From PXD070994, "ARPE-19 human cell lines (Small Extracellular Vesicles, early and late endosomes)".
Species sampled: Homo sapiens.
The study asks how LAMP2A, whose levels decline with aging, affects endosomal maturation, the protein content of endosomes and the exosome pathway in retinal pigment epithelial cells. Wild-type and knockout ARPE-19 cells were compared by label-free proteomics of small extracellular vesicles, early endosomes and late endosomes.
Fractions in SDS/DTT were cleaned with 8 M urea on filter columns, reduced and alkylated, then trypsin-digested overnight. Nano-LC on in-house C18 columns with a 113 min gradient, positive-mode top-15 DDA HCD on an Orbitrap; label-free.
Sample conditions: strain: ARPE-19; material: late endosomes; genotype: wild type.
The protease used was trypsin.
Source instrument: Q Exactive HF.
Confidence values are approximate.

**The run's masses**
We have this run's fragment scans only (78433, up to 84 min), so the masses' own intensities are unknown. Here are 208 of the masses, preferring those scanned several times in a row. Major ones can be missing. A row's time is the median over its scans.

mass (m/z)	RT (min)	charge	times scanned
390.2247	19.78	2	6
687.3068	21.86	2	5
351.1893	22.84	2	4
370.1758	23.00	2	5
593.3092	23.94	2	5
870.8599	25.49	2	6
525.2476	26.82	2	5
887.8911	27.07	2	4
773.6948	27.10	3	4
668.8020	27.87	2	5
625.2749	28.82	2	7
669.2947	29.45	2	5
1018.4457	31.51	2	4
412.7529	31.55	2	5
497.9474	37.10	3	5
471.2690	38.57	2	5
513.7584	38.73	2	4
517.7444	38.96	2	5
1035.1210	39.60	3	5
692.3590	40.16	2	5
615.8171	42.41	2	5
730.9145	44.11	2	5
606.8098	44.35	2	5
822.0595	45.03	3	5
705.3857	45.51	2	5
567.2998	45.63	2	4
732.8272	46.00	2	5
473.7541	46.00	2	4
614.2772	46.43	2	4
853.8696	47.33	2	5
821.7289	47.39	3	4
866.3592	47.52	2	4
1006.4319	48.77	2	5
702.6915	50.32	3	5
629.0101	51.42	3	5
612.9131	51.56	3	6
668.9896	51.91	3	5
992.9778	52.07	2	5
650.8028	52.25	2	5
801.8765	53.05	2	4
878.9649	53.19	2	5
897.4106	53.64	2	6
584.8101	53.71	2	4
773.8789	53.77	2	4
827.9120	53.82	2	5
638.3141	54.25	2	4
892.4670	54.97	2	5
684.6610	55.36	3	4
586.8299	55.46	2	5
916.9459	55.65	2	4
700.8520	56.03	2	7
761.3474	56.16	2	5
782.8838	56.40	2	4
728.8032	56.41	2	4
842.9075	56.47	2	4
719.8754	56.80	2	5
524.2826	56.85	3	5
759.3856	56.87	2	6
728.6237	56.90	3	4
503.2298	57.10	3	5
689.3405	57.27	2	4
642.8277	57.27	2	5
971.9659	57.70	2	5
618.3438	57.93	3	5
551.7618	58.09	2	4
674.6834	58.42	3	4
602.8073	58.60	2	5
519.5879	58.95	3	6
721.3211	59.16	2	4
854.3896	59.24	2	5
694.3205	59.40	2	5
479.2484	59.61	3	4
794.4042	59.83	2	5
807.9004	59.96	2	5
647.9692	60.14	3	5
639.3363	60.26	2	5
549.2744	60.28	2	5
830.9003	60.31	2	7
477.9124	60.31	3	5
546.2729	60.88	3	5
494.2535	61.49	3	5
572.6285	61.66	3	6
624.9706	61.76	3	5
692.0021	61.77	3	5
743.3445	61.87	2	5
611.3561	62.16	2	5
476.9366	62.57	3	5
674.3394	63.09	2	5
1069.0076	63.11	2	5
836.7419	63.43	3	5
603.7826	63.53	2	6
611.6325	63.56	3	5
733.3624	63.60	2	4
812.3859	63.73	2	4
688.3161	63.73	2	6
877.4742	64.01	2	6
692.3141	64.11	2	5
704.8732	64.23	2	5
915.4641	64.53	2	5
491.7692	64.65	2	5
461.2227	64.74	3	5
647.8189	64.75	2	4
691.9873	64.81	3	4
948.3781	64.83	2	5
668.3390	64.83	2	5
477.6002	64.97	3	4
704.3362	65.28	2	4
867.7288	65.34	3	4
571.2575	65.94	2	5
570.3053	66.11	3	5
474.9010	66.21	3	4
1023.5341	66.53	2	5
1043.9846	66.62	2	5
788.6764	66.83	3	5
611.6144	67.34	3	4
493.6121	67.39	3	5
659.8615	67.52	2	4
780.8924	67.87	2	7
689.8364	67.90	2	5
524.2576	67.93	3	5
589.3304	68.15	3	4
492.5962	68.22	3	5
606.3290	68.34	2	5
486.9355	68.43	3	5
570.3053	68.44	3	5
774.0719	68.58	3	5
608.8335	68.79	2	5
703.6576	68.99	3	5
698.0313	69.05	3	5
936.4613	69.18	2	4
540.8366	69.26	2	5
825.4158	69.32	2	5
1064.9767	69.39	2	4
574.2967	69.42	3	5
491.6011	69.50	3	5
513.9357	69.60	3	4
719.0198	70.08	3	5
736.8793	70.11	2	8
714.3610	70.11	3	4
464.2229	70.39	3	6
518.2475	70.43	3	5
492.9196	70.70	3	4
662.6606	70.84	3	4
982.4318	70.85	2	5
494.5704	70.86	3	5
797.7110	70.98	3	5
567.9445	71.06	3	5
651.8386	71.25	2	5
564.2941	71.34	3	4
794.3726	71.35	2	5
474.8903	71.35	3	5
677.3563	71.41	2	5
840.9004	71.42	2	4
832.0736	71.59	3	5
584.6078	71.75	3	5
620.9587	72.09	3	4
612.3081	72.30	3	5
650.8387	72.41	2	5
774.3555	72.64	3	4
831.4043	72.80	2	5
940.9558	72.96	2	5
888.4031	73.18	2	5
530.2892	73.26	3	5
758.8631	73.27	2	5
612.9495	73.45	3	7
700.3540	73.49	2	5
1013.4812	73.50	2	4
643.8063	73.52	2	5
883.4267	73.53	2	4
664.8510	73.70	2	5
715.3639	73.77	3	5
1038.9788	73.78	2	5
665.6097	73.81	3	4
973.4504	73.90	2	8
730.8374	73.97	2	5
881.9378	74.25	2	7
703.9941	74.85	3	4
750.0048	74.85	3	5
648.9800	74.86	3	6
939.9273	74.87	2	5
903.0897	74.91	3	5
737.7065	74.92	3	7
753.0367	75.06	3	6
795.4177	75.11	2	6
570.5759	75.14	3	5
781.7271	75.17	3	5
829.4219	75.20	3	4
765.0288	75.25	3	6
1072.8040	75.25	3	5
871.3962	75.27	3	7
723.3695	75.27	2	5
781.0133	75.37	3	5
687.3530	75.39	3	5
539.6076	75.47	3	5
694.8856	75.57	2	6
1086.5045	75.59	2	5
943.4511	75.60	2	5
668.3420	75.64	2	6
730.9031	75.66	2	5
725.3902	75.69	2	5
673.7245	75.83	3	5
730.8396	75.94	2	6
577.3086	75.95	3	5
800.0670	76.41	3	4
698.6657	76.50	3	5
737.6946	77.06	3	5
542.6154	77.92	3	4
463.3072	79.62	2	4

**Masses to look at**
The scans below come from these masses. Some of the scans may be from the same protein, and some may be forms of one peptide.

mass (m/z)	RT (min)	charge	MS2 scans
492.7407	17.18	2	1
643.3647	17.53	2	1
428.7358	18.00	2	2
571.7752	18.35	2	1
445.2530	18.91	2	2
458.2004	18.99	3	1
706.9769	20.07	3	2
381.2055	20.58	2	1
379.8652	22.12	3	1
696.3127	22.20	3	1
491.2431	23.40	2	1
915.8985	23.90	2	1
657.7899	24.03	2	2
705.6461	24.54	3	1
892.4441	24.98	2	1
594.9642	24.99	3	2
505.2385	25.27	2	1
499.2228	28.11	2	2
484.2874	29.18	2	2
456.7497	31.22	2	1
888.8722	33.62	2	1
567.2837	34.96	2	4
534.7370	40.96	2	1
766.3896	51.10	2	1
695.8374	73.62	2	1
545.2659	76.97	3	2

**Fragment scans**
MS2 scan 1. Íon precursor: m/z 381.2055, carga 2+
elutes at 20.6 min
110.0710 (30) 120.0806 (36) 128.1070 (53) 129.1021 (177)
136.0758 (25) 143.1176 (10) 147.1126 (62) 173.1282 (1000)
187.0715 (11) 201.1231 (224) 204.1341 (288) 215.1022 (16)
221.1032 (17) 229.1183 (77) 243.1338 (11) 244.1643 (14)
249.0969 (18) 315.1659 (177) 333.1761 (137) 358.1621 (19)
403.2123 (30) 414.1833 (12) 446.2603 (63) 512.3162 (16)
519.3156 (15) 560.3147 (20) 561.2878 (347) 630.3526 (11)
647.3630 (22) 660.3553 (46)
Shortlist:
#1 TVDIEGK 0.98
Explained peaks: {"y1-H2O": 129.1021, "y1": 147.1126, "a2": 173.1282, "int. EG": 187.0715, "b2": 201.1231, "y2": 204.1341, "int. VD": 215.1022, "int. DI": 229.1183, "int. IE": 243.1338, "y3-H2O": 315.1659, "y3": 333.1761, "int. DIE": 358.1621, "y4": 446.2603, "y5": 561.2878, "y6": 660.3553}

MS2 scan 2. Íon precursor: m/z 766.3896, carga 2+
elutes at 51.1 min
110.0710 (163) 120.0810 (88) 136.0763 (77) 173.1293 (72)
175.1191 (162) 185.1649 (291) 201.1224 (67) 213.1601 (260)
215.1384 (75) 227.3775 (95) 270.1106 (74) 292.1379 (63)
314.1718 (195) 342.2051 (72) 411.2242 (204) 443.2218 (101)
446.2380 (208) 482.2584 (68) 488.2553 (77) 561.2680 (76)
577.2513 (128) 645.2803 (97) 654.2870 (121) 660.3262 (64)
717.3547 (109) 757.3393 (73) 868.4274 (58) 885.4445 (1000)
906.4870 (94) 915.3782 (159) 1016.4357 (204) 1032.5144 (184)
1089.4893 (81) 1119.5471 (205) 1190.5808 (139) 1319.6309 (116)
Shortlist:
#1 VIEASFPAGVDSSPR 0.99
Explained peaks: {"imm. F": 120.0810, "y1": 175.1191, "a2": 185.1649, "b2": 213.1601, "int. IEA": 314.1718, "b3": 342.2051, "y9++": 443.2218, "y4": 446.2380, "b5-H2O": 482.2584, "y5": 561.2680, "y6": 660.3262, "y7": 717.3547, "y9-NH3": 868.4274, "y9": 885.4445, "y10": 1032.5144, "y11": 1119.5471, "y12": 1190.5808, "y13": 1319.6309}

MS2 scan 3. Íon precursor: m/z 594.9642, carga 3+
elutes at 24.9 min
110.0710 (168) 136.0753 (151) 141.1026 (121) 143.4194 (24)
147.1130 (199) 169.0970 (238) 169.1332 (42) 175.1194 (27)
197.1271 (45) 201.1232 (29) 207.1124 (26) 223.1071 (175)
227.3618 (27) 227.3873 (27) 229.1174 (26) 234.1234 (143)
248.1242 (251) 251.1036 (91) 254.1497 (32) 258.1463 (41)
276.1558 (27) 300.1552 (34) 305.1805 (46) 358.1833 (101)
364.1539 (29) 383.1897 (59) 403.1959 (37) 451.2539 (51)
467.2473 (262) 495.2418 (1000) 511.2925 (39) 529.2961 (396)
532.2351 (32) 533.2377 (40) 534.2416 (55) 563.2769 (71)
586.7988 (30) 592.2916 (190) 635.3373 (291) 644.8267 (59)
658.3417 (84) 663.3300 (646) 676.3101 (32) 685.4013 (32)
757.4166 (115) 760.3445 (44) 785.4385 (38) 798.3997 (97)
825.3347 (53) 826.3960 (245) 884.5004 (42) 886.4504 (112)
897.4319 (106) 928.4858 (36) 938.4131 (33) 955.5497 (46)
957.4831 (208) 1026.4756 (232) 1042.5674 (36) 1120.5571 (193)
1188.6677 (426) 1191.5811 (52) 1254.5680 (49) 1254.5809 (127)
Shortlist:
#1 RGSGHPAYAEVEPVGEK 0.99
Explained peaks: {"imm. H": 110.0710, "imm. Y": 136.0753, "int. PA-CO": 141.1026, "y1": 147.1130, "int. PA": 169.0970, "int. PV-CO": 169.1332, "int. PV": 197.1271, "int. EV-CO": 201.1232, "int. EV": 229.1174, "b5++": 248.1242, "int. PVG": 254.1497, "y2-H2O": 258.1463, "y2": 276.1558, "int. AEV": 300.1552, "b4": 358.1833, "int. EPVG": 383.1897, "int. PAYA": 403.1959, "a5": 467.2473, "b5": 495.2418, "y5-H2O": 511.2925, "y5": 529.2961, "b11++": 563.2769, "b6": 592.2916, "a7": 635.3373, "y12++": 644.8267, "y6": 658.3417, "b7": 663.3300, "y7": 757.4166, "a8": 798.3997, "b8": 826.3960, "y8": 886.4504, "b9": 897.4319, "y9": 957.4831, "b10": 1026.4756, "y10": 1120.5571, "y11": 1191.5811, "b12": 1254.5809}

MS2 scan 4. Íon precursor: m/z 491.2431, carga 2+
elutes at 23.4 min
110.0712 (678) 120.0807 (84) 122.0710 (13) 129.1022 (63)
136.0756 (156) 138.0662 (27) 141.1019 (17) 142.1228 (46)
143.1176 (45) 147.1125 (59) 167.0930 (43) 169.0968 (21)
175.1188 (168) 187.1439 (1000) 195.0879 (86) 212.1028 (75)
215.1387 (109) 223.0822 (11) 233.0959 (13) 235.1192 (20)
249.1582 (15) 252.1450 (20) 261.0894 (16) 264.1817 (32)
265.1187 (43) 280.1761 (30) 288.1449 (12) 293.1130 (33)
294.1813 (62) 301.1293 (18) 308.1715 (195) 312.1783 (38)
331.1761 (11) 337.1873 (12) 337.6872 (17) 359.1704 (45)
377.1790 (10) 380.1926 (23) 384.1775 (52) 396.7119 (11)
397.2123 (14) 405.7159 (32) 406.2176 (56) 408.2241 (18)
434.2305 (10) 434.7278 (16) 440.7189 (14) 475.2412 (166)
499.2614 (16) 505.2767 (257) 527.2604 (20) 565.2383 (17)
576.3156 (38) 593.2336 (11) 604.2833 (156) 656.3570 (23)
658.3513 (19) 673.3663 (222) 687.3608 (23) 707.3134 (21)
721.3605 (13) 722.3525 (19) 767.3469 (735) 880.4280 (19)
Shortlist:
#1 TIYEYHR 0.99
Explained peaks: {"imm. H": 110.0712, "imm. Y": 136.0756, "y1": 175.1188, "a2": 187.1439, "b2": 215.1387, "int. YE-CO": 265.1187, "int. YE": 293.1130, "int. YH": 301.1293, "y2": 312.1783, "y5++": 384.1775, "y6++": 440.7189, "y3": 475.2412, "int. YEYH": 593.2336, "y4": 604.2833, "y5": 767.3469, "y6": 880.4280}
Another precursor seems to contribute: IGHPAPNFK, charge 2, m/z 490.77; its peaks: y1 147.1125, y2 294.1813, b3 308.1715, y3 408.2241, y4 505.2767, y5 576.3156, y6 673.3663, b7 687.3608

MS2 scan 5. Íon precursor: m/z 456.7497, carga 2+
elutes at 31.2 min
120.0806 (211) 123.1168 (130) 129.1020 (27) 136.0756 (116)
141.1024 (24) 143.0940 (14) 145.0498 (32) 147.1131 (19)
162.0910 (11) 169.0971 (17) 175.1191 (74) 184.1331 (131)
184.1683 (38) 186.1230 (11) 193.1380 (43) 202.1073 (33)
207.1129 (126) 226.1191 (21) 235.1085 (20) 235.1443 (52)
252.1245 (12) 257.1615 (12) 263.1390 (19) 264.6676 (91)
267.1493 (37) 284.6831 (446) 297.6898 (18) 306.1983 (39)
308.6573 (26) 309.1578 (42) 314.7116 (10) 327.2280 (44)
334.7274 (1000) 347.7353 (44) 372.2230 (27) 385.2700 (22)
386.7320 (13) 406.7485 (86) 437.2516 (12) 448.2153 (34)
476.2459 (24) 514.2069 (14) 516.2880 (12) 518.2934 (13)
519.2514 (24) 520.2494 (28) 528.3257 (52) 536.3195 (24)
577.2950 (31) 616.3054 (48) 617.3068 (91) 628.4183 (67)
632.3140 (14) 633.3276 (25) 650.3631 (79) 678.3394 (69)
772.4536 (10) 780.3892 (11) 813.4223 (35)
Shortlist:
#1 VYNVYVR 0.90
Explained peaks: {"imm. Y": 136.0756, "y1": 175.1191, "a2": 235.1443, "y2-NH3": 257.1615, "b2": 263.1390, "y3": 437.2516, "b4": 476.2459, "y4": 536.3195, "y5": 650.3631, "y6": 813.4223}

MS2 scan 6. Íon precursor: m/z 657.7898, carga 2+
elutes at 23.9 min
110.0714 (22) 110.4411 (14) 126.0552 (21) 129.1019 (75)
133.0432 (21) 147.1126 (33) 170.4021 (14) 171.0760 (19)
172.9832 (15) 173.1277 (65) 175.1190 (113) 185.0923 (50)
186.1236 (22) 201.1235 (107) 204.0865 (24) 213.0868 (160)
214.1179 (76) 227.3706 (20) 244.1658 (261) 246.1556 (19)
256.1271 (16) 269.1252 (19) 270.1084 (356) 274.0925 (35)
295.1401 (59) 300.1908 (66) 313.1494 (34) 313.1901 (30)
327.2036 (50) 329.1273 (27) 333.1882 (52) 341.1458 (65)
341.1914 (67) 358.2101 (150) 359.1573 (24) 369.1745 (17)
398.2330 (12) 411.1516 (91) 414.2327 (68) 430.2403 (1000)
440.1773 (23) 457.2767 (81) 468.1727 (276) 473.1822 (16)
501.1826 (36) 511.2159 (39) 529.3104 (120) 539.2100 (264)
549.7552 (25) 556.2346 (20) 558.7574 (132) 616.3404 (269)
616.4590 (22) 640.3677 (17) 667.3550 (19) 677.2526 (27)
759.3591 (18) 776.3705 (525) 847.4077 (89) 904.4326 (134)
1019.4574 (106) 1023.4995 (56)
Shortlist:
#1 [Gln->pyro-Glu]-QSPDGAC[Carbamidomethyl]SVPSAR 0.99
Explained peaks: {"imm. C(cam)": 133.0432, "a2": 171.0760, "y1": 175.1190, "int. SP": 185.0923, "int. PD": 213.0868, "y2": 246.1556, "int. PSA": 256.1271, "int. PDG": 270.1084, "y3": 333.1882, "int. PDGA": 341.1458, "b4": 411.1516, "y4": 430.2403, "a5": 440.1773, "b5": 468.1727, "a6": 511.2159, "y5": 529.3104, "b6": 539.2100, "y11-H2O++": 549.7552, "y11++": 558.7574, "y6": 616.3404, "y7": 776.3705, "y8": 847.4077, "y9": 904.4326, "y10": 1019.4574}

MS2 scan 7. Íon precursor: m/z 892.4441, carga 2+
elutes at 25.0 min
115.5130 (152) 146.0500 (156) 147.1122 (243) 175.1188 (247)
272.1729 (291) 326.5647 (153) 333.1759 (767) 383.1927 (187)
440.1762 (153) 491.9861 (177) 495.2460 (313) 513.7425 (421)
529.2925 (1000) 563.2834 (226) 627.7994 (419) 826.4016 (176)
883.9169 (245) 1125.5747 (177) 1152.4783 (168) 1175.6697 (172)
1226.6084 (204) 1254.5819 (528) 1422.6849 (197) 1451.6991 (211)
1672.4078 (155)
Shortlist:
#1 RGSGHPAYAEVEPVGEK as its M+1 isotope 0.90
Explained peaks: {"y1": 147.1122, "y3": 333.1759, "int. EPVG": 383.1927, "b5": 495.2460, "b10++": 513.7425, "y5": 529.2925, "b11++": 563.2834, "b12++": 627.7994, "b8": 826.4016, "b12": 1254.5819}

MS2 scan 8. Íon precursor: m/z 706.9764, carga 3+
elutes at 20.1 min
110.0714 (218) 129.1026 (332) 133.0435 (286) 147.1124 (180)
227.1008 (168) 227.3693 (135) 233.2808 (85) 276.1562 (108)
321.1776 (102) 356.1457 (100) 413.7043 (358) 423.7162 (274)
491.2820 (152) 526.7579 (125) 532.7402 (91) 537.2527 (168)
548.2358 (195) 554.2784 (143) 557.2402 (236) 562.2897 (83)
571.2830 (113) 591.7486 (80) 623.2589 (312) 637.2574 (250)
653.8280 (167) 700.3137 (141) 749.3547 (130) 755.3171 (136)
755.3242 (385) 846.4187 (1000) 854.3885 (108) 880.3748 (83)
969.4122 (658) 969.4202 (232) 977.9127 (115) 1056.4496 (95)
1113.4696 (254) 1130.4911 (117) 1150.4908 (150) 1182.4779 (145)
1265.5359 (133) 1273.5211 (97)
Shortlist:
#1 HRQDW[Dioxidation]VDSGC[Carbamidomethyl]PEESKEK 0.90
Explained peaks: {"imm. H": 110.0714, "y1-H2O": 129.1026, "imm. C(cam)": 133.0435, "y1": 147.1124, "int. PE": 227.1008, "y2": 276.1562, "int. PEE": 356.1457, "y7++": 423.7162, "y4": 491.2820, "b4": 537.2527, "b9-H2O++": 548.2358, "b9++": 557.2402, "b10++": 637.2574, "int. PEESKE": 700.3137, "y6": 749.3547, "b5": 755.3242, "y7": 846.4187, "b6": 854.3885, "b7": 969.4202, "b16-H2O++": 977.9127, "b8": 1056.4496, "b9": 1113.4696, "y10": 1150.4908, "y11": 1265.5359, "b10": 1273.5211}

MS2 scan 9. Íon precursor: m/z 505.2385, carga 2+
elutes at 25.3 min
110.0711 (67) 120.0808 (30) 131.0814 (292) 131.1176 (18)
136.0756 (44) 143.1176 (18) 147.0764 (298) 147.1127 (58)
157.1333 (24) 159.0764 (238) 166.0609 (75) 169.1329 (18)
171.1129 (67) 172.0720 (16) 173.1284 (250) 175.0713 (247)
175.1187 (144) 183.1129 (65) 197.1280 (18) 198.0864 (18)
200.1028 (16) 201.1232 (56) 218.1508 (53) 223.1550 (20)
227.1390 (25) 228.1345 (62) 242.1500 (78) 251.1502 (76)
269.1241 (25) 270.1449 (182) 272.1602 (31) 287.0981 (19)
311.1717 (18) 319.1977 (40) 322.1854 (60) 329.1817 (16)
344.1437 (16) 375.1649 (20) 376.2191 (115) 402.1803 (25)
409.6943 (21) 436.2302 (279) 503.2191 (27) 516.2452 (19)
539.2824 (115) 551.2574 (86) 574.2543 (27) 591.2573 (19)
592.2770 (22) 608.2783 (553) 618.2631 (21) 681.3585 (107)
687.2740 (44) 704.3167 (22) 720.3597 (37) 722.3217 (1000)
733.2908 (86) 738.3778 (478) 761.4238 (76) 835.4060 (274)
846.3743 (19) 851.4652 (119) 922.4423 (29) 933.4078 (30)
Shortlist:
#1 SSLNGDNFR 0.99
Explained peaks: {"imm. F": 120.0808, "a2": 147.0764, "int. NG": 172.0720, "int. SL-CO": 173.1284, "b2": 175.0713, "y1": 175.1187, "int. SL-H2O": 183.1129, "int. SL": 201.1232, "int. LN": 228.1345, "b3-H2O": 270.1449, "int. NGD": 287.0981, "y2": 322.1854, "y7-NH3++": 409.6943, "y3": 436.2302, "y4": 551.2574, "y5-NH3": 591.2573, "y5": 608.2783, "y6-H2O": 704.3167, "y6": 722.3217, "y7": 835.4060, "y8": 922.4423}

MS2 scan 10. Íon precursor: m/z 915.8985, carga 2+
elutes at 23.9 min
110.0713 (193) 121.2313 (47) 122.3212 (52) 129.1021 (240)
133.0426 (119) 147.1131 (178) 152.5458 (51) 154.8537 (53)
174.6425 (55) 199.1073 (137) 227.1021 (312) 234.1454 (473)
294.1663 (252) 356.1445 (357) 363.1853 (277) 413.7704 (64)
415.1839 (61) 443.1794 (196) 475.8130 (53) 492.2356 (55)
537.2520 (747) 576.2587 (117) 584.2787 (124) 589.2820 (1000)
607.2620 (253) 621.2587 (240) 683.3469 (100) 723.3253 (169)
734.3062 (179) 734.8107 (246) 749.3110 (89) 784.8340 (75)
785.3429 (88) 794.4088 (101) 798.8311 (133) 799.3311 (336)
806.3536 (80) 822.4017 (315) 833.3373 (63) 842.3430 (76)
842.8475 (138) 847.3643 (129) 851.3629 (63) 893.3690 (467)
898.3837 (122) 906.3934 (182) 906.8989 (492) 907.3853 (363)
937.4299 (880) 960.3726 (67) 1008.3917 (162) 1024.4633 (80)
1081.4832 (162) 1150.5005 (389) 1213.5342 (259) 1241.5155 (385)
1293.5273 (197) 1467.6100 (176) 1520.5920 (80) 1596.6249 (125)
Shortlist:
#1 HRQDWVDSGC[Carbamidomethyl]PEESK as its M+1 isotope 0.99
Explained peaks: {"imm. H": 110.0713, "y1-H2O": 129.1021, "imm. C(cam)": 133.0426, "y1": 147.1131, "int. PE-CO": 199.1073, "int. PE": 227.1021, "y2": 234.1454, "b2": 294.1663, "int. PEE": 356.1445, "y3": 363.1853, "int. PEES": 443.1794, "y4": 492.2356, "b4": 537.2520, "y5": 589.2820, "b10++": 621.2587, "b5": 723.3253, "b12++": 734.3062, "b12++ isotope": 734.8107, "y6": 749.3110, "a6": 794.4088, "b13++": 798.8311, "b13++ isotope": 799.3311, "b6": 822.4017, "b14-H2O++": 833.3373, "b14++": 842.3430, "b14++ isotope": 842.8475, "y8": 893.3690, "precursor-H2O++": 906.3934, "precursor-NH3++": 906.8989, "b7": 937.4299, "y9": 1008.3917, "b8": 1024.4633, "b9": 1081.4832, "b10": 1241.5155, "y11": 1293.5273, "b12": 1467.6100, "b13": 1596.6249}

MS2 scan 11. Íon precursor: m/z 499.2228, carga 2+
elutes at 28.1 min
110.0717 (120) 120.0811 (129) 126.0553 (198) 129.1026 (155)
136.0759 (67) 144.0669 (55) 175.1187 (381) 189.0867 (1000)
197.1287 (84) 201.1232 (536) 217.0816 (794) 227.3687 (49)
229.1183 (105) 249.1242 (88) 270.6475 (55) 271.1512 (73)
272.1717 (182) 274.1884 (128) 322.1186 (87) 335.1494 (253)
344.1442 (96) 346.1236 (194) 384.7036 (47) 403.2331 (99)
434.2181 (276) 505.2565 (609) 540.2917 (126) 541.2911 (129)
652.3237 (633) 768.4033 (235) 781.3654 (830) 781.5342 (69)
Shortlist:
#1 SEEFAVC[Carbamidomethyl]R 0.99
Explained peaks: {"imm. F": 120.0811, "y1": 175.1187, "a2": 189.0867, "b2": 217.0816, "y2": 335.1494, "b3": 346.1236, "y3": 434.2181, "y4": 505.2565, "y5": 652.3237, "y6": 781.3654}

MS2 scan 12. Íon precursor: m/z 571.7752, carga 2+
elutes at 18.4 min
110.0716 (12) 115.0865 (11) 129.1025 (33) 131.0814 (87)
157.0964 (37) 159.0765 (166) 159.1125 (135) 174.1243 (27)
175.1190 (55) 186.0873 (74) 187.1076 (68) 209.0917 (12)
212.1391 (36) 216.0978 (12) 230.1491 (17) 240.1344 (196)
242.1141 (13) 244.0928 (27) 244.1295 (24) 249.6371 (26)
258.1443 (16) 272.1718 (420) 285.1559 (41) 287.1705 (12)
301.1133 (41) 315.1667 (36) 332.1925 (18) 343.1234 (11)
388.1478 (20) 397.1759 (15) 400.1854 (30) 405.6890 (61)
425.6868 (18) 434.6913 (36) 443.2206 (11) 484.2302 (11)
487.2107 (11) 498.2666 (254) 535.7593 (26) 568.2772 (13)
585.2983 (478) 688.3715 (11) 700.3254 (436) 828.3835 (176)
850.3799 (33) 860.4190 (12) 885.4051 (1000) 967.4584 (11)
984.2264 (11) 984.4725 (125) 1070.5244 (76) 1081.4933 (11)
Shortlist:
#1 ASVGQDSPEPR 0.99
Explained peaks: {"int. VG-CO": 129.1025, "a2": 131.0814, "int. VG": 157.0964, "b2": 159.0765, "int. SV-CO": 159.1125, "y1": 175.1190, "int. GQ": 186.0873, "int. SV": 187.1076, "int. QD-CO": 216.0978, "a3": 230.1491, "b3-H2O": 240.1344, "int. QD": 244.0928, "int. SVG": 244.1295, "b3": 258.1443, "y2": 272.1718, "int. VGQ": 285.1559, "a4": 287.1705, "int. GQD": 301.1133, "b4": 315.1667, "int. GQDS": 388.1478, "int. VGQD": 400.1854, "y7-H2O++": 405.6890, "y8-NH3++": 434.6913, "b5": 443.2206, "y9-NH3++": 484.2302, "y4": 498.2666, "y5-NH3": 568.2772, "y5": 585.2983, "y6": 700.3254, "y7": 828.3835, "y8": 885.4051, "y9": 984.4725}

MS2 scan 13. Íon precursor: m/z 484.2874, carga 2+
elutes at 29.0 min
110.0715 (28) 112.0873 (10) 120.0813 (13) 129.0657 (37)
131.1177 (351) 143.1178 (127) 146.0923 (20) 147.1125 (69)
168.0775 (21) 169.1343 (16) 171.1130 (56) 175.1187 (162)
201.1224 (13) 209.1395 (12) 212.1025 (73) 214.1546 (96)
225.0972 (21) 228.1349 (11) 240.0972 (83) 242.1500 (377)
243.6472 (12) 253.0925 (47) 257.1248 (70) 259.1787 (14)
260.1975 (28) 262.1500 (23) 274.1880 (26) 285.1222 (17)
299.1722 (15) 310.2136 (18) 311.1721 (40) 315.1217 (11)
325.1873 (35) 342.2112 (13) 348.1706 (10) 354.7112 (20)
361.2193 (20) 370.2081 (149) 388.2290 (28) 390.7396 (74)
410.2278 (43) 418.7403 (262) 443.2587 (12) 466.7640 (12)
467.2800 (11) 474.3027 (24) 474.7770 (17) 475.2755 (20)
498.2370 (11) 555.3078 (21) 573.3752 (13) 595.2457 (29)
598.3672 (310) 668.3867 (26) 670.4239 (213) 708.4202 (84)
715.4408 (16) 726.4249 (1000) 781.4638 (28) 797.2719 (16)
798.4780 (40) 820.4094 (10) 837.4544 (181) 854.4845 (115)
Shortlist:
#1 IQQIPNVR 0.99
Explained peaks: {"imm. R-NH3": 112.0873, "y1": 175.1187, "int. PN": 212.1025, "a2": 214.1546, "b2": 242.1500, "int. QQ": 257.1248, "y2": 274.1880, "int. PNV": 311.1721, "int. IPN": 325.1873, "a3": 342.2112, "b3": 370.2081, "y3": 388.2290, "y5": 598.3672, "y6": 726.4249, "y7-NH3": 837.4544, "y7": 854.4845}

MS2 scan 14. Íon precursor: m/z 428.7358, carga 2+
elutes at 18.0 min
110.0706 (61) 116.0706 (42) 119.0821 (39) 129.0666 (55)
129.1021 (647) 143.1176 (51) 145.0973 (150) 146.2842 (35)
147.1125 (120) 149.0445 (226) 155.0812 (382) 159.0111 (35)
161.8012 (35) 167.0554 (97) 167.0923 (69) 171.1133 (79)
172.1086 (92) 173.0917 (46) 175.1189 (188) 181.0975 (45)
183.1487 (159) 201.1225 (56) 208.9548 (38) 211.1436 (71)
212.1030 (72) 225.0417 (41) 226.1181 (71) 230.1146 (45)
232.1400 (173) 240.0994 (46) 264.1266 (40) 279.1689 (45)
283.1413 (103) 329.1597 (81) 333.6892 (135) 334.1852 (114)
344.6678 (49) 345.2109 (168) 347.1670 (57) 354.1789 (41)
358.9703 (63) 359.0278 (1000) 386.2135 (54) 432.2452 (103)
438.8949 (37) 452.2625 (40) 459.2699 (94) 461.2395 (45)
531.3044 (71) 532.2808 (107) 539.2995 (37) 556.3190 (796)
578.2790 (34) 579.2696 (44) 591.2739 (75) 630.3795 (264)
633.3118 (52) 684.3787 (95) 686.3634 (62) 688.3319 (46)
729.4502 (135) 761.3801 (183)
Shortlist:
#1 ATQPLNGR 0.98
Explained peaks: {"a2": 145.0973, "b2-H2O": 155.0812, "b2": 173.0917, "y1": 175.1189, "y2": 232.1400, "b3-H2O": 283.1413, "y3-NH3": 329.1597, "y4": 459.2699, "y5": 556.3190, "y6": 684.3787}
Another precursor seems to contribute: KVVVSPTK, charge 2, m/z 429.28; its peaks: y1 147.1125, y3 345.2109, y4 432.2452, y6 630.3795, y7 729.4502

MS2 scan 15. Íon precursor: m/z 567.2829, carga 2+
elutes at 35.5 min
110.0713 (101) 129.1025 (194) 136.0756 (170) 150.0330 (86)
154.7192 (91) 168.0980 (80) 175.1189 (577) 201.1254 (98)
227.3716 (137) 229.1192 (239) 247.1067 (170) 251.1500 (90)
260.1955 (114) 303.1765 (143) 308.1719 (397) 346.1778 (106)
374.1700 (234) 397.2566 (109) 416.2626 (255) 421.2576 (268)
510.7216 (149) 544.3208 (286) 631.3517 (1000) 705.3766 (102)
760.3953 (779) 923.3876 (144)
Shortlist:
#1 STNAESQLQR 0.99
Explained peaks: {"y1": 175.1189, "y2": 303.1765, "b4": 374.1700, "y3": 416.2626, "y4": 544.3208, "y5": 631.3517, "y6": 760.3953}

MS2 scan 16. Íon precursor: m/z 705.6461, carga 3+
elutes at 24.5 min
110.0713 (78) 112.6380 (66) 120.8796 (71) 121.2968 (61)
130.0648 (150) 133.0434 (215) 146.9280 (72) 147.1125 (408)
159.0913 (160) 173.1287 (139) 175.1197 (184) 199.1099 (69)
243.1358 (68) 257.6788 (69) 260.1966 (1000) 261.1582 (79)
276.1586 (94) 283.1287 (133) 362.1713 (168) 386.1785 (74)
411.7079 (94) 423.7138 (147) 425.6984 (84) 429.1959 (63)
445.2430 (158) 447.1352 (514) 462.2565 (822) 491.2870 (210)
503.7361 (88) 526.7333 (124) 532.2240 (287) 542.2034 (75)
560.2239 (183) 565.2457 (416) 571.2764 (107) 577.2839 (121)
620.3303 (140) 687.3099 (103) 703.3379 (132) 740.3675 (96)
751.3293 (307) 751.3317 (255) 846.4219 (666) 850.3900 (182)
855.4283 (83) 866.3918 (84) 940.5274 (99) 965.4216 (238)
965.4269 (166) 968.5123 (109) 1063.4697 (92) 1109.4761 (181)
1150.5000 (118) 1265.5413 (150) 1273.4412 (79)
Compared with scan 8, this peptide measures about 3.99 Da lighter. The peaks in common include that scan's y1, y2, y4, y7, y7++, y10 and y11. Moved by the same mass: scan 8's b5 to 751.3293, b6 to 850.3900, b7 to 965.4216, b9 to 1109.4761.
Shortlist:
#1 [Formyl]-HRQDWVDSGC[Carbamidomethyl]PEESKEK 0.85
Explained peaks: {"imm. H": 110.0713, "imm. C(cam)": 133.0434, "y1": 147.1125, "imm. W": 159.0913, "y2": 276.1586, "b4++": 283.1287, "y7++": 423.7138, "b6++": 425.6984, "y4": 491.2870, "y8++": 503.7361, "b8++": 526.7333, "b4": 565.2457, "int. PEESK": 571.2764, "y5": 620.3303, "b5": 751.3293, "y7": 846.4219, "b6": 850.3900, "b7": 965.4216, "y9": 1063.4697, "b9": 1109.4761, "y10": 1150.5000, "y11": 1265.5413}

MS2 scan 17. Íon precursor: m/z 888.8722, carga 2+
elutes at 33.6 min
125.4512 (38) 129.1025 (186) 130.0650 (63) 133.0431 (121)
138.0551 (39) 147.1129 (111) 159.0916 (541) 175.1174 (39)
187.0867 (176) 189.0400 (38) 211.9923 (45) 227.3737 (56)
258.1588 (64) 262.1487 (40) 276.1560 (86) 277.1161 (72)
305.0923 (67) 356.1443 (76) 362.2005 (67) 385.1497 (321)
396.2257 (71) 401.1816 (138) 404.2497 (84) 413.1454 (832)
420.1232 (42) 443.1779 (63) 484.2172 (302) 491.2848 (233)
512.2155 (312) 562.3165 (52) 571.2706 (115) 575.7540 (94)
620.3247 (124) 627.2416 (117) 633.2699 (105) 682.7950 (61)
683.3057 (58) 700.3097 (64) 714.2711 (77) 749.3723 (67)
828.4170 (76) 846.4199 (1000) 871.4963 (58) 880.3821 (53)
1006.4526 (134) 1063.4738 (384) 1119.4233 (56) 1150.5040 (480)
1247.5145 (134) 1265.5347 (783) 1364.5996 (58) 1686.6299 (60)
Compared with scan 16, the neutral mass is about 338.19 Da lighter. The peaks in common include that scan's y1, y2, y4, y5, y7, y9, y10 and y11. Moved by the same mass: scan 16's b5 to 413.1454 (b3 here), b6 to 512.2155 (b4 here), b7 to 627.2416 (b5 here).
Shortlist:
#1 [Gln->pyro-Glu]-QDWVDSGC[Carbamidomethyl]PEESKEK 0.99
Explained peaks: {"y1-H2O": 129.1025, "imm. C(cam)": 133.0431, "y1": 147.1129, "imm. W": 159.0916, "y2": 276.1560, "int. SGC[Carbamidomethyl]": 305.0923, "int. PEE": 356.1443, "a3": 385.1497, "int. DWV": 401.1816, "y3": 404.2497, "b3": 413.1454, "int. PEES": 443.1779, "a4": 484.2172, "y4": 491.2848, "b4": 512.2155, "int. PEESK": 571.2706, "y10++": 575.7540, "y5": 620.3247, "b5": 627.2416, "y11++": 633.2699, "b6": 714.2711, "y6": 749.3723, "y7-H2O": 828.4170, "y7": 846.4199, "y8": 1006.4526, "y9": 1063.4738, "y10": 1150.5040, "y11-H2O": 1247.5145, "y11": 1265.5347, "y12": 1364.5996}

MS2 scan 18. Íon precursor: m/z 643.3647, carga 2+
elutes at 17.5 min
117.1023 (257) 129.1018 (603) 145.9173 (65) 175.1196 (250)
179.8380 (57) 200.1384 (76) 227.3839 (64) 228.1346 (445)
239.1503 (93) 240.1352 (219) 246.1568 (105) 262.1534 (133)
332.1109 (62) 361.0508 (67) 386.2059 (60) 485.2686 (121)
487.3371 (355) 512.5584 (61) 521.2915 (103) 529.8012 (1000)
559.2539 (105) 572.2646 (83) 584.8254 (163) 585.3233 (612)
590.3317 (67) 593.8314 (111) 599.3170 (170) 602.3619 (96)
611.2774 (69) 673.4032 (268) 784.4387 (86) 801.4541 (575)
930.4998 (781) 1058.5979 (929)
Shortlist:
#1 VQKEQADKLAR 0.99
Explained peaks: {"y1": 175.1196, "a2": 200.1384, "b2": 228.1346, "y2": 246.1568, "int. QKE": 386.2059, "b4": 485.2686, "y4": 487.3371, "y9-NH3++": 521.2915, "y9++": 529.8012, "y10-H2O++": 584.8254, "y10-NH3++": 585.3233, "y10++": 593.8314, "y5": 602.3619, "y6": 673.4032, "y7-NH3": 784.4387, "y7": 801.4541, "y8": 930.4998, "y9": 1058.5979}

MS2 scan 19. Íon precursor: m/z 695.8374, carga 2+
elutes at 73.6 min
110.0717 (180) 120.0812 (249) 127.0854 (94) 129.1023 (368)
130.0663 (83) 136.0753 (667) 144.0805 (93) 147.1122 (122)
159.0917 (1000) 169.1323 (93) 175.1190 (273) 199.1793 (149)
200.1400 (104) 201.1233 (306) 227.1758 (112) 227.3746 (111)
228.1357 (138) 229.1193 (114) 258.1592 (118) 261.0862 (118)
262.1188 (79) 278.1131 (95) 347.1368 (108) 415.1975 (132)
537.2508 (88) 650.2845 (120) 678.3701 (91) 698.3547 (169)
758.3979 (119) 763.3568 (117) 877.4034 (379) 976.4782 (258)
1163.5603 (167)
Shortlist:
#1 DLWVNIDQMEK 0.99
Explained peaks: {"y1-H2O": 129.1023, "y1": 147.1122, "imm. W": 159.0917, "a2": 201.1233, "b2": 229.1193, "b3": 415.1975, "y5": 650.2845, "y6": 763.3568, "y7": 877.4034, "y8": 976.4782}

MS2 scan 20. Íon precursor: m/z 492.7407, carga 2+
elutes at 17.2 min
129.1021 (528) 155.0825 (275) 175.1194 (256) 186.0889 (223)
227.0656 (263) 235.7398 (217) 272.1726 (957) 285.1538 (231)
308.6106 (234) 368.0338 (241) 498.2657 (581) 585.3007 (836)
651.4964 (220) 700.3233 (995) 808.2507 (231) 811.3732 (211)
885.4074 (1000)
Relative to scan 12, the neutral mass is about 158.07 Da lighter. Recurring here: that scan's y1, y2, y4, y5, y6 and y8. Moved by the same mass: scan 12's b5 to 285.1538 (b3 here).
Shortlist:
#1 VGQDSPEPR 0.99
Explained peaks: {"a2": 129.1021, "y1": 175.1194, "int. GQ": 186.0889, "y2": 272.1726, "b3": 285.1538, "y4": 498.2657, "y5": 585.3007, "y6": 700.3233, "y8": 885.4074}

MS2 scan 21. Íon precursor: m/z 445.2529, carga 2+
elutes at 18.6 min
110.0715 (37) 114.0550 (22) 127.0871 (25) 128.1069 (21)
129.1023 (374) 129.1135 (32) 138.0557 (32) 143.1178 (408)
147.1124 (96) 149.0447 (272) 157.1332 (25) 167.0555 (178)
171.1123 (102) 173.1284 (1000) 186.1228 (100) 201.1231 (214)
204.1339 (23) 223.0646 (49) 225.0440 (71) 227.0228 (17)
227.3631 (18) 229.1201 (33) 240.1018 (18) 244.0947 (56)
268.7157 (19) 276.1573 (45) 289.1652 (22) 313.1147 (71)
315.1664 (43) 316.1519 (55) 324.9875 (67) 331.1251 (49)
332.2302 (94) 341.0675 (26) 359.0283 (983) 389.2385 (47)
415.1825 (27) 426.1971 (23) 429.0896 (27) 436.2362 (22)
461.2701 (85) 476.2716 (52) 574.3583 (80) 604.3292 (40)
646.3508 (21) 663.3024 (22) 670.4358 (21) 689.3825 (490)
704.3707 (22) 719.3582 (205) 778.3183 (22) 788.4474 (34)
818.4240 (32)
Relative to scan 1, this peptide measures about 128.09 Da heavier. Recurring here: that scan's b2 and y1. Moved by the same mass: scan 1's y2 to 332.2302 (y3 here), y3 to 461.2701 (y4 here), y4 to 574.3583 (y5 here), y5 to 689.3825 (y6 here), y6 to 788.4474 (y7 here).
Shortlist:
#1 TVDIEGKK 0.98
Explained peaks: {"y1-H2O": 129.1023, "y1": 147.1124, "a2": 173.1284, "b2": 201.1231, "int. EGK": 315.1664, "b3": 316.1519, "y3": 332.2302, "int. DIEG": 415.1825, "y4": 461.2701, "y5": 574.3583, "y6": 689.3825, "y7": 788.4474}

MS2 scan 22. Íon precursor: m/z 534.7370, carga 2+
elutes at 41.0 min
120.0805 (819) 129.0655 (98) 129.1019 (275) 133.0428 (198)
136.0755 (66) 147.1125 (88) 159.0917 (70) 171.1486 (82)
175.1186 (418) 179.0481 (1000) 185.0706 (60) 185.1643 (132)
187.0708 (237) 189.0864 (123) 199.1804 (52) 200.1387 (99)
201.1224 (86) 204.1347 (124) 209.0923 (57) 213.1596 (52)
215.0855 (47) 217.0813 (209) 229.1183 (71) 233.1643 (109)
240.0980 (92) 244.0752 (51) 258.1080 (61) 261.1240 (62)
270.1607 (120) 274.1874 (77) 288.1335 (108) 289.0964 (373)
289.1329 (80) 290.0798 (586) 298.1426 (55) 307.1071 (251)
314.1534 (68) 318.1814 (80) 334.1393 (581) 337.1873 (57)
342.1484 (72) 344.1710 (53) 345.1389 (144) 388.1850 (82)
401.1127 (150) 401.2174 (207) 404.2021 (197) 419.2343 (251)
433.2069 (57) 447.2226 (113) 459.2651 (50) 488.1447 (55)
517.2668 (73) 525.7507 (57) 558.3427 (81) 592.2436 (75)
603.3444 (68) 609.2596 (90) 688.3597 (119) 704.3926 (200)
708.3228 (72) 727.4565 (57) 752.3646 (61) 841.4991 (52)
Shortlist:
#1 EGFIVSEQC[Carbamidomethyl] 0.95
Explained peaks: {"imm. F": 120.0805, "imm. C(cam)": 133.0428, "y1": 179.0481, "b2": 187.0708, "y2-H2O": 289.0964, "y2-NH3": 290.0798, "y2": 307.1071, "int. GFI": 318.1814, "b3": 334.1393, "int. SEQ": 345.1389, "b4": 447.2226}

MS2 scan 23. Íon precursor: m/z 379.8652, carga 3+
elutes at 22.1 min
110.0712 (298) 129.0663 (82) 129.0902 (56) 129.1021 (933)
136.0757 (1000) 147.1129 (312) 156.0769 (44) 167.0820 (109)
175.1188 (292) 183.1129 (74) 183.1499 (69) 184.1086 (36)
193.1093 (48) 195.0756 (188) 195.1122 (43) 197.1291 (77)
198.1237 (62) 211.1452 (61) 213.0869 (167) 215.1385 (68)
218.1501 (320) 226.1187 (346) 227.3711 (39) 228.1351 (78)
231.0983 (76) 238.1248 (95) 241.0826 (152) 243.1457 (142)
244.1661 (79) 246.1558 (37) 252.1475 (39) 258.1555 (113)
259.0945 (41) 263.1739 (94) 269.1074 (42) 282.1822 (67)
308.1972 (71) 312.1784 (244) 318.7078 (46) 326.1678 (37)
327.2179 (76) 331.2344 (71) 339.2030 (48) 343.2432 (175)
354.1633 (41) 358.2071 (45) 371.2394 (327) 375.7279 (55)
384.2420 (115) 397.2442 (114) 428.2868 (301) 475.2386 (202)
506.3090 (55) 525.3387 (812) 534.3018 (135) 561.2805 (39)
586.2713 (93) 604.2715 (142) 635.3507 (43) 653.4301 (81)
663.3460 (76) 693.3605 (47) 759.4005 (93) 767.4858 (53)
Compared with scan 4, this peptide measures about 156.10 Da heavier. Recurring here: that scan's y1, y2 and y3. Shifted by that mass: that scan's b2 to 371.2394 (b3 here).
Shortlist:
#1 RTIYEYHR 0.99
Explained peaks: {"imm. H": 110.0712, "imm. Y": 136.0757, "y1": 175.1188, "y3++": 238.1248, "b2": 258.1555, "y2": 312.1784, "a3": 343.2432, "b3": 371.2394, "y3": 475.2386, "a4": 506.3090, "b4": 534.3018, "y4-H2O": 586.2713, "a5": 635.3507, "b5": 663.3460}

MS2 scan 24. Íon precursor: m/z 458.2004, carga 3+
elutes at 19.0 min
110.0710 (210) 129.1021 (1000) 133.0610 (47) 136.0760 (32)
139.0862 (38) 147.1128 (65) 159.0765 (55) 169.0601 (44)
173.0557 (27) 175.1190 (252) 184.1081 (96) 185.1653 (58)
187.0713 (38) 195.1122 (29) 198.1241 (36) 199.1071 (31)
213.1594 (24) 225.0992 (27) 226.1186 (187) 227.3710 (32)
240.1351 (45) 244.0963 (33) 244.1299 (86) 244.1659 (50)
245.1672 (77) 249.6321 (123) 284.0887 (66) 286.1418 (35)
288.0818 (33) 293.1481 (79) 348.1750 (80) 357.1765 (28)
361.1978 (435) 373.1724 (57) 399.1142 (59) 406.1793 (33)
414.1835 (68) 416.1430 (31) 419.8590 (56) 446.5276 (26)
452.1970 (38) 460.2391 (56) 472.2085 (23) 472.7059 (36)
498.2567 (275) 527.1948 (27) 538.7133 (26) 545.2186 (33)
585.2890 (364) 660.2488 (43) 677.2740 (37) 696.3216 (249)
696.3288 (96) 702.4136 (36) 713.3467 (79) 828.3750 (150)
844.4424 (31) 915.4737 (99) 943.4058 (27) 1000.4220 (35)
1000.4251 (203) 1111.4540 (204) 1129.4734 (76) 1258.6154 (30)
Shortlist:
#1 DKEGDDQSHWR 0.99
Explained peaks: {"imm. H": 110.0710, "int. EG-CO": 159.0765, "int. EG-H2O": 169.0601, "int. GD": 173.0557, "y1": 175.1190, "int. EG": 187.0713, "int. SH": 225.0992, "b2-H2O": 226.1186, "b2": 244.1299, "y3++": 249.6321, "int. GDD": 288.0818, "y4++": 293.1481, "y5-H2O++": 348.1750, "y5++": 357.1765, "y2": 361.1978, "b3": 373.1724, "y6-NH3++": 406.1793, "int. GDDQ": 416.1430, "y10+++": 419.8590, "precursor-H2O+++": 452.1970, "y7++": 472.2085, "y3": 498.2567, "b5": 545.2186, "y4": 585.2890, "b6": 660.2488, "y5-NH3": 696.3216, "y5": 713.3467, "y6": 828.3750, "y7": 943.4058, "y8": 1000.4220, "y9-H2O": 1111.4540, "y9": 1129.4734}

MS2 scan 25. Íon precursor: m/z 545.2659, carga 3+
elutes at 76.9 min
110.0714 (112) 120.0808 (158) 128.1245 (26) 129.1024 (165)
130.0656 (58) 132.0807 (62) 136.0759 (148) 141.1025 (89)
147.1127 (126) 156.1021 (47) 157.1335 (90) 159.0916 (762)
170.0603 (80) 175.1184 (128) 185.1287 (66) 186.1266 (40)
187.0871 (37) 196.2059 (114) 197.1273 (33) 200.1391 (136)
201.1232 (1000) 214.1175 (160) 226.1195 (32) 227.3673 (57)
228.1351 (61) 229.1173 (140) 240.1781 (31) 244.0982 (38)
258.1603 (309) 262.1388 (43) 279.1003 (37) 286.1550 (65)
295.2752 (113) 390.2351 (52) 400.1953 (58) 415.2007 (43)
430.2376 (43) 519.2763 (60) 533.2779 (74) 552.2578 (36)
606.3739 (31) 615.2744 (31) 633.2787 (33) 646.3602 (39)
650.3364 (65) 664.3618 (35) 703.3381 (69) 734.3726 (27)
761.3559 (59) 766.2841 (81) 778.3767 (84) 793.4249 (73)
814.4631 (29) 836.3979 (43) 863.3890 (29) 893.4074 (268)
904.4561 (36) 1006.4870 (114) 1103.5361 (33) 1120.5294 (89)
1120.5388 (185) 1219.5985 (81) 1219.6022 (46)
Against scan 19, the neutral mass is about 243.12 Da heavier. Recurring here: that scan's b2, b3 and y1. Shifted by that mass: scan 19's y5 to 893.4074 (y7 here), y6 to 1006.4870 (y8 here), y7 to 1120.5294 (y9 here), y8 to 1219.5985 (y10 here).
Shortlist:
#1 DLWVNIDQMEKDK 0.99
Explained peaks: {"y1-H2O": 129.1024, "y1": 147.1127, "imm. W": 159.0916, "int. NI-CO": 200.1391, "a2": 201.1232, "int. VN": 214.1175, "int. NI": 228.1351, "b2": 229.1173, "int. WV-CO": 258.1603, "y2": 262.1388, "int. WV": 286.1550, "y3": 390.2351, "int. WVN": 400.1953, "b3": 415.2007, "y4": 519.2763, "y9-NH3++": 552.2578, "y11++": 703.3381, "y6-NH3": 761.3559, "y6": 778.3767, "y7": 893.4074, "y8": 1006.4870, "y9": 1120.5294, "y10": 1219.5985}

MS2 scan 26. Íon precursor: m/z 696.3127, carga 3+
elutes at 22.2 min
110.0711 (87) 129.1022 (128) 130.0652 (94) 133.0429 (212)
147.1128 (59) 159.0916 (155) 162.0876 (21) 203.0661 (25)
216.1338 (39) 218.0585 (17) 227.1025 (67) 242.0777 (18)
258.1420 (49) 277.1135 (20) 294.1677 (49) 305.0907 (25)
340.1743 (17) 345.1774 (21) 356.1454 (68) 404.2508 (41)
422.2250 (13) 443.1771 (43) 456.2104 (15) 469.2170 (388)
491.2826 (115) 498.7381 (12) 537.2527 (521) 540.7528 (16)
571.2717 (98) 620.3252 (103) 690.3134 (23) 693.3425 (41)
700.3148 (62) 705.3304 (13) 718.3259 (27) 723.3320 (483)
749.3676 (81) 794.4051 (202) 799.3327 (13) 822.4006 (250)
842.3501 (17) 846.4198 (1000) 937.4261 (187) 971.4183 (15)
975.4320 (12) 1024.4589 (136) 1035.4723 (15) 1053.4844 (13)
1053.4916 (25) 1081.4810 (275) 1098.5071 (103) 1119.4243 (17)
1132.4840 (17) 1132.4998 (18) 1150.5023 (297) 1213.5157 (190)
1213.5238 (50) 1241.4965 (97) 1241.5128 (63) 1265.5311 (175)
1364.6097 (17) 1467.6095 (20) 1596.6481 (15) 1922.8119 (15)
Compared with scan 16, this peptide measures about 28.00 Da lighter. The peaks in common include that scan's y1, y4, y5, y7, y10 and y11. Moved by the same mass: scan 16's b4 to 537.2527, b5 to 723.3320, b6 to 822.4006, b7 to 937.4261, b9 to 1081.4810.
Shortlist:
#1 HRQDWVDSGC[Carbamidomethyl]PEESKEK 0.99
Explained peaks: {"imm. H": 110.0711, "y1-H2O": 129.1022, "imm. C(cam)": 133.0429, "y1": 147.1128, "imm. W": 159.0916, "int. DS": 203.0661, "int. SK": 216.1338, "int. GC[Carbamidomethyl]": 218.0585, "int. PE": 227.1025, "y2-H2O": 258.1420, "b2": 294.1677, "int. SGC[Carbamidomethyl]": 305.0907, "int. ESK": 345.1774, "int. PEE": 356.1454, "y3": 404.2508, "b3": 422.2250, "int. PEES": 443.1771, "b7++": 469.2170, "y4": 491.2826, "b4": 537.2527, "int. PEESK": 571.2717, "y5": 620.3252, "precursor-H2O+++": 690.3134, "int. PEESKE": 700.3148, "b5": 723.3320, "y6": 749.3676, "a6": 794.4051, "b6": 822.4006, "b14++": 842.3501, "y7": 846.4198, "b7": 937.4261, "y16++": 975.4320, "b8": 1024.4589, "a9": 1053.4844, "b9": 1081.4810, "y10-H2O": 1132.4998, "y10": 1150.5023, "a10": 1213.5157, "b10": 1241.5128, "y11": 1265.5311, "y12": 1364.6097, "b12": 1467.6095, "b13": 1596.6481, "b16-H2O": 1922.8119}

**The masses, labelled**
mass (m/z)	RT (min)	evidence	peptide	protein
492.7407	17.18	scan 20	VGQDSPEPR	PLXDC2
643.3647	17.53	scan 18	VQKEQADKLAR	RAB13
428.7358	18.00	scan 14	ATQPLNGR	CA9
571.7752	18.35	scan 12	ASVGQDSPEPR	PLXDC2
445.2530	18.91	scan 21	TVDIEGKK	RAB13
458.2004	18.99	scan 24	DKEGDDQSHWR	CA9
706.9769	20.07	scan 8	HRQDW[Dioxidation]VDSGC[Carbamidomethyl]PEESKEK	PLXDC2
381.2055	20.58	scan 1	TVDIEGK	RAB13 (or a close relative)
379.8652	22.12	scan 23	RTIYEYHR	PLXDC2
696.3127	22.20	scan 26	HRQDWVDSGC[Carbamidomethyl]PEESKEK	PLXDC2
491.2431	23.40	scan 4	TIYEYHR	PLXDC2
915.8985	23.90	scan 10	HRQDWVDSGC[Carbamidomethyl]PEESK as its M+1 isotope	PLXDC2
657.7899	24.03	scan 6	[Gln->pyro-Glu]-QSPDGAC[Carbamidomethyl]SVPSAR	LNPEP
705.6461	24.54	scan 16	[Formyl]-HRQDWVDSGC[Carbamidomethyl]PEESKEK	PLXDC2
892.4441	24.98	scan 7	RGSGHPAYAEVEPVGEK as its M+1 isotope	PLXDC2
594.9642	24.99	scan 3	RGSGHPAYAEVEPVGEK	PLXDC2
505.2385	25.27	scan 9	SSLNGDNFR	LNPEP
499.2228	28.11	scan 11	SEEFAVC[Carbamidomethyl]R	IFNGR1
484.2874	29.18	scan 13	IQQIPNVR	PLXDC2
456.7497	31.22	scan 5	VYNVYVR	IFNGR1
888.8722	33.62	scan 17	[Gln->pyro-Glu]-QDWVDSGC[Carbamidomethyl]PEESKEK	PLXDC2
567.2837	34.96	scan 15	STNAESQLQR	FYCO1
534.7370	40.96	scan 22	EGFIVSEQC[Carbamidomethyl]	PLXDC2
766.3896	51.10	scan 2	VIEASFPAGVDSSPR	CA9
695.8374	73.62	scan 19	DLWVNIDQMEK	PLXDC2
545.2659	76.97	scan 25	DLWVNIDQMEKDK	PLXDC2

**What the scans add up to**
- Scans 1, 18 and 21: 3 peptides of Ras-related protein Rab-13 (RAB13, P51153). These scans cover residues 49-56 and 131-141 of its 203 residues. 1 of the peptides could also come from a close relative.
- Scans 2, 14 and 24: 3 peptides of Carbonic anhydrase 9 (CA9, Q16790). These scans cover residues 132-142 and 377-399 of its 459 residues.
- Scans 3, 4, 7, 8, 10, 12, 13, 16, 17, 19, 20, 22, 23, 25 and 26: 12 peptides of Plexin domain-containing protein 2 (PLXDC2, Q6UX71). These scans cover residues 80-90, 130-142, 290-297, 299-306, 362-378 and 504-529 of its 529 residues.
- Scans 5 and 11: 2 peptides of Interferon gamma receptor 1 (IFNGR1, P15260). These scans cover residues 116-123 and 171-177 of its 489 residues.
- Scans 6 and 9: 2 peptides of Leucyl-cystinyl aminopeptidase (LNPEP, Q9UIQ6). These scans cover residues 97-109 and 912-920 of its 1025 residues.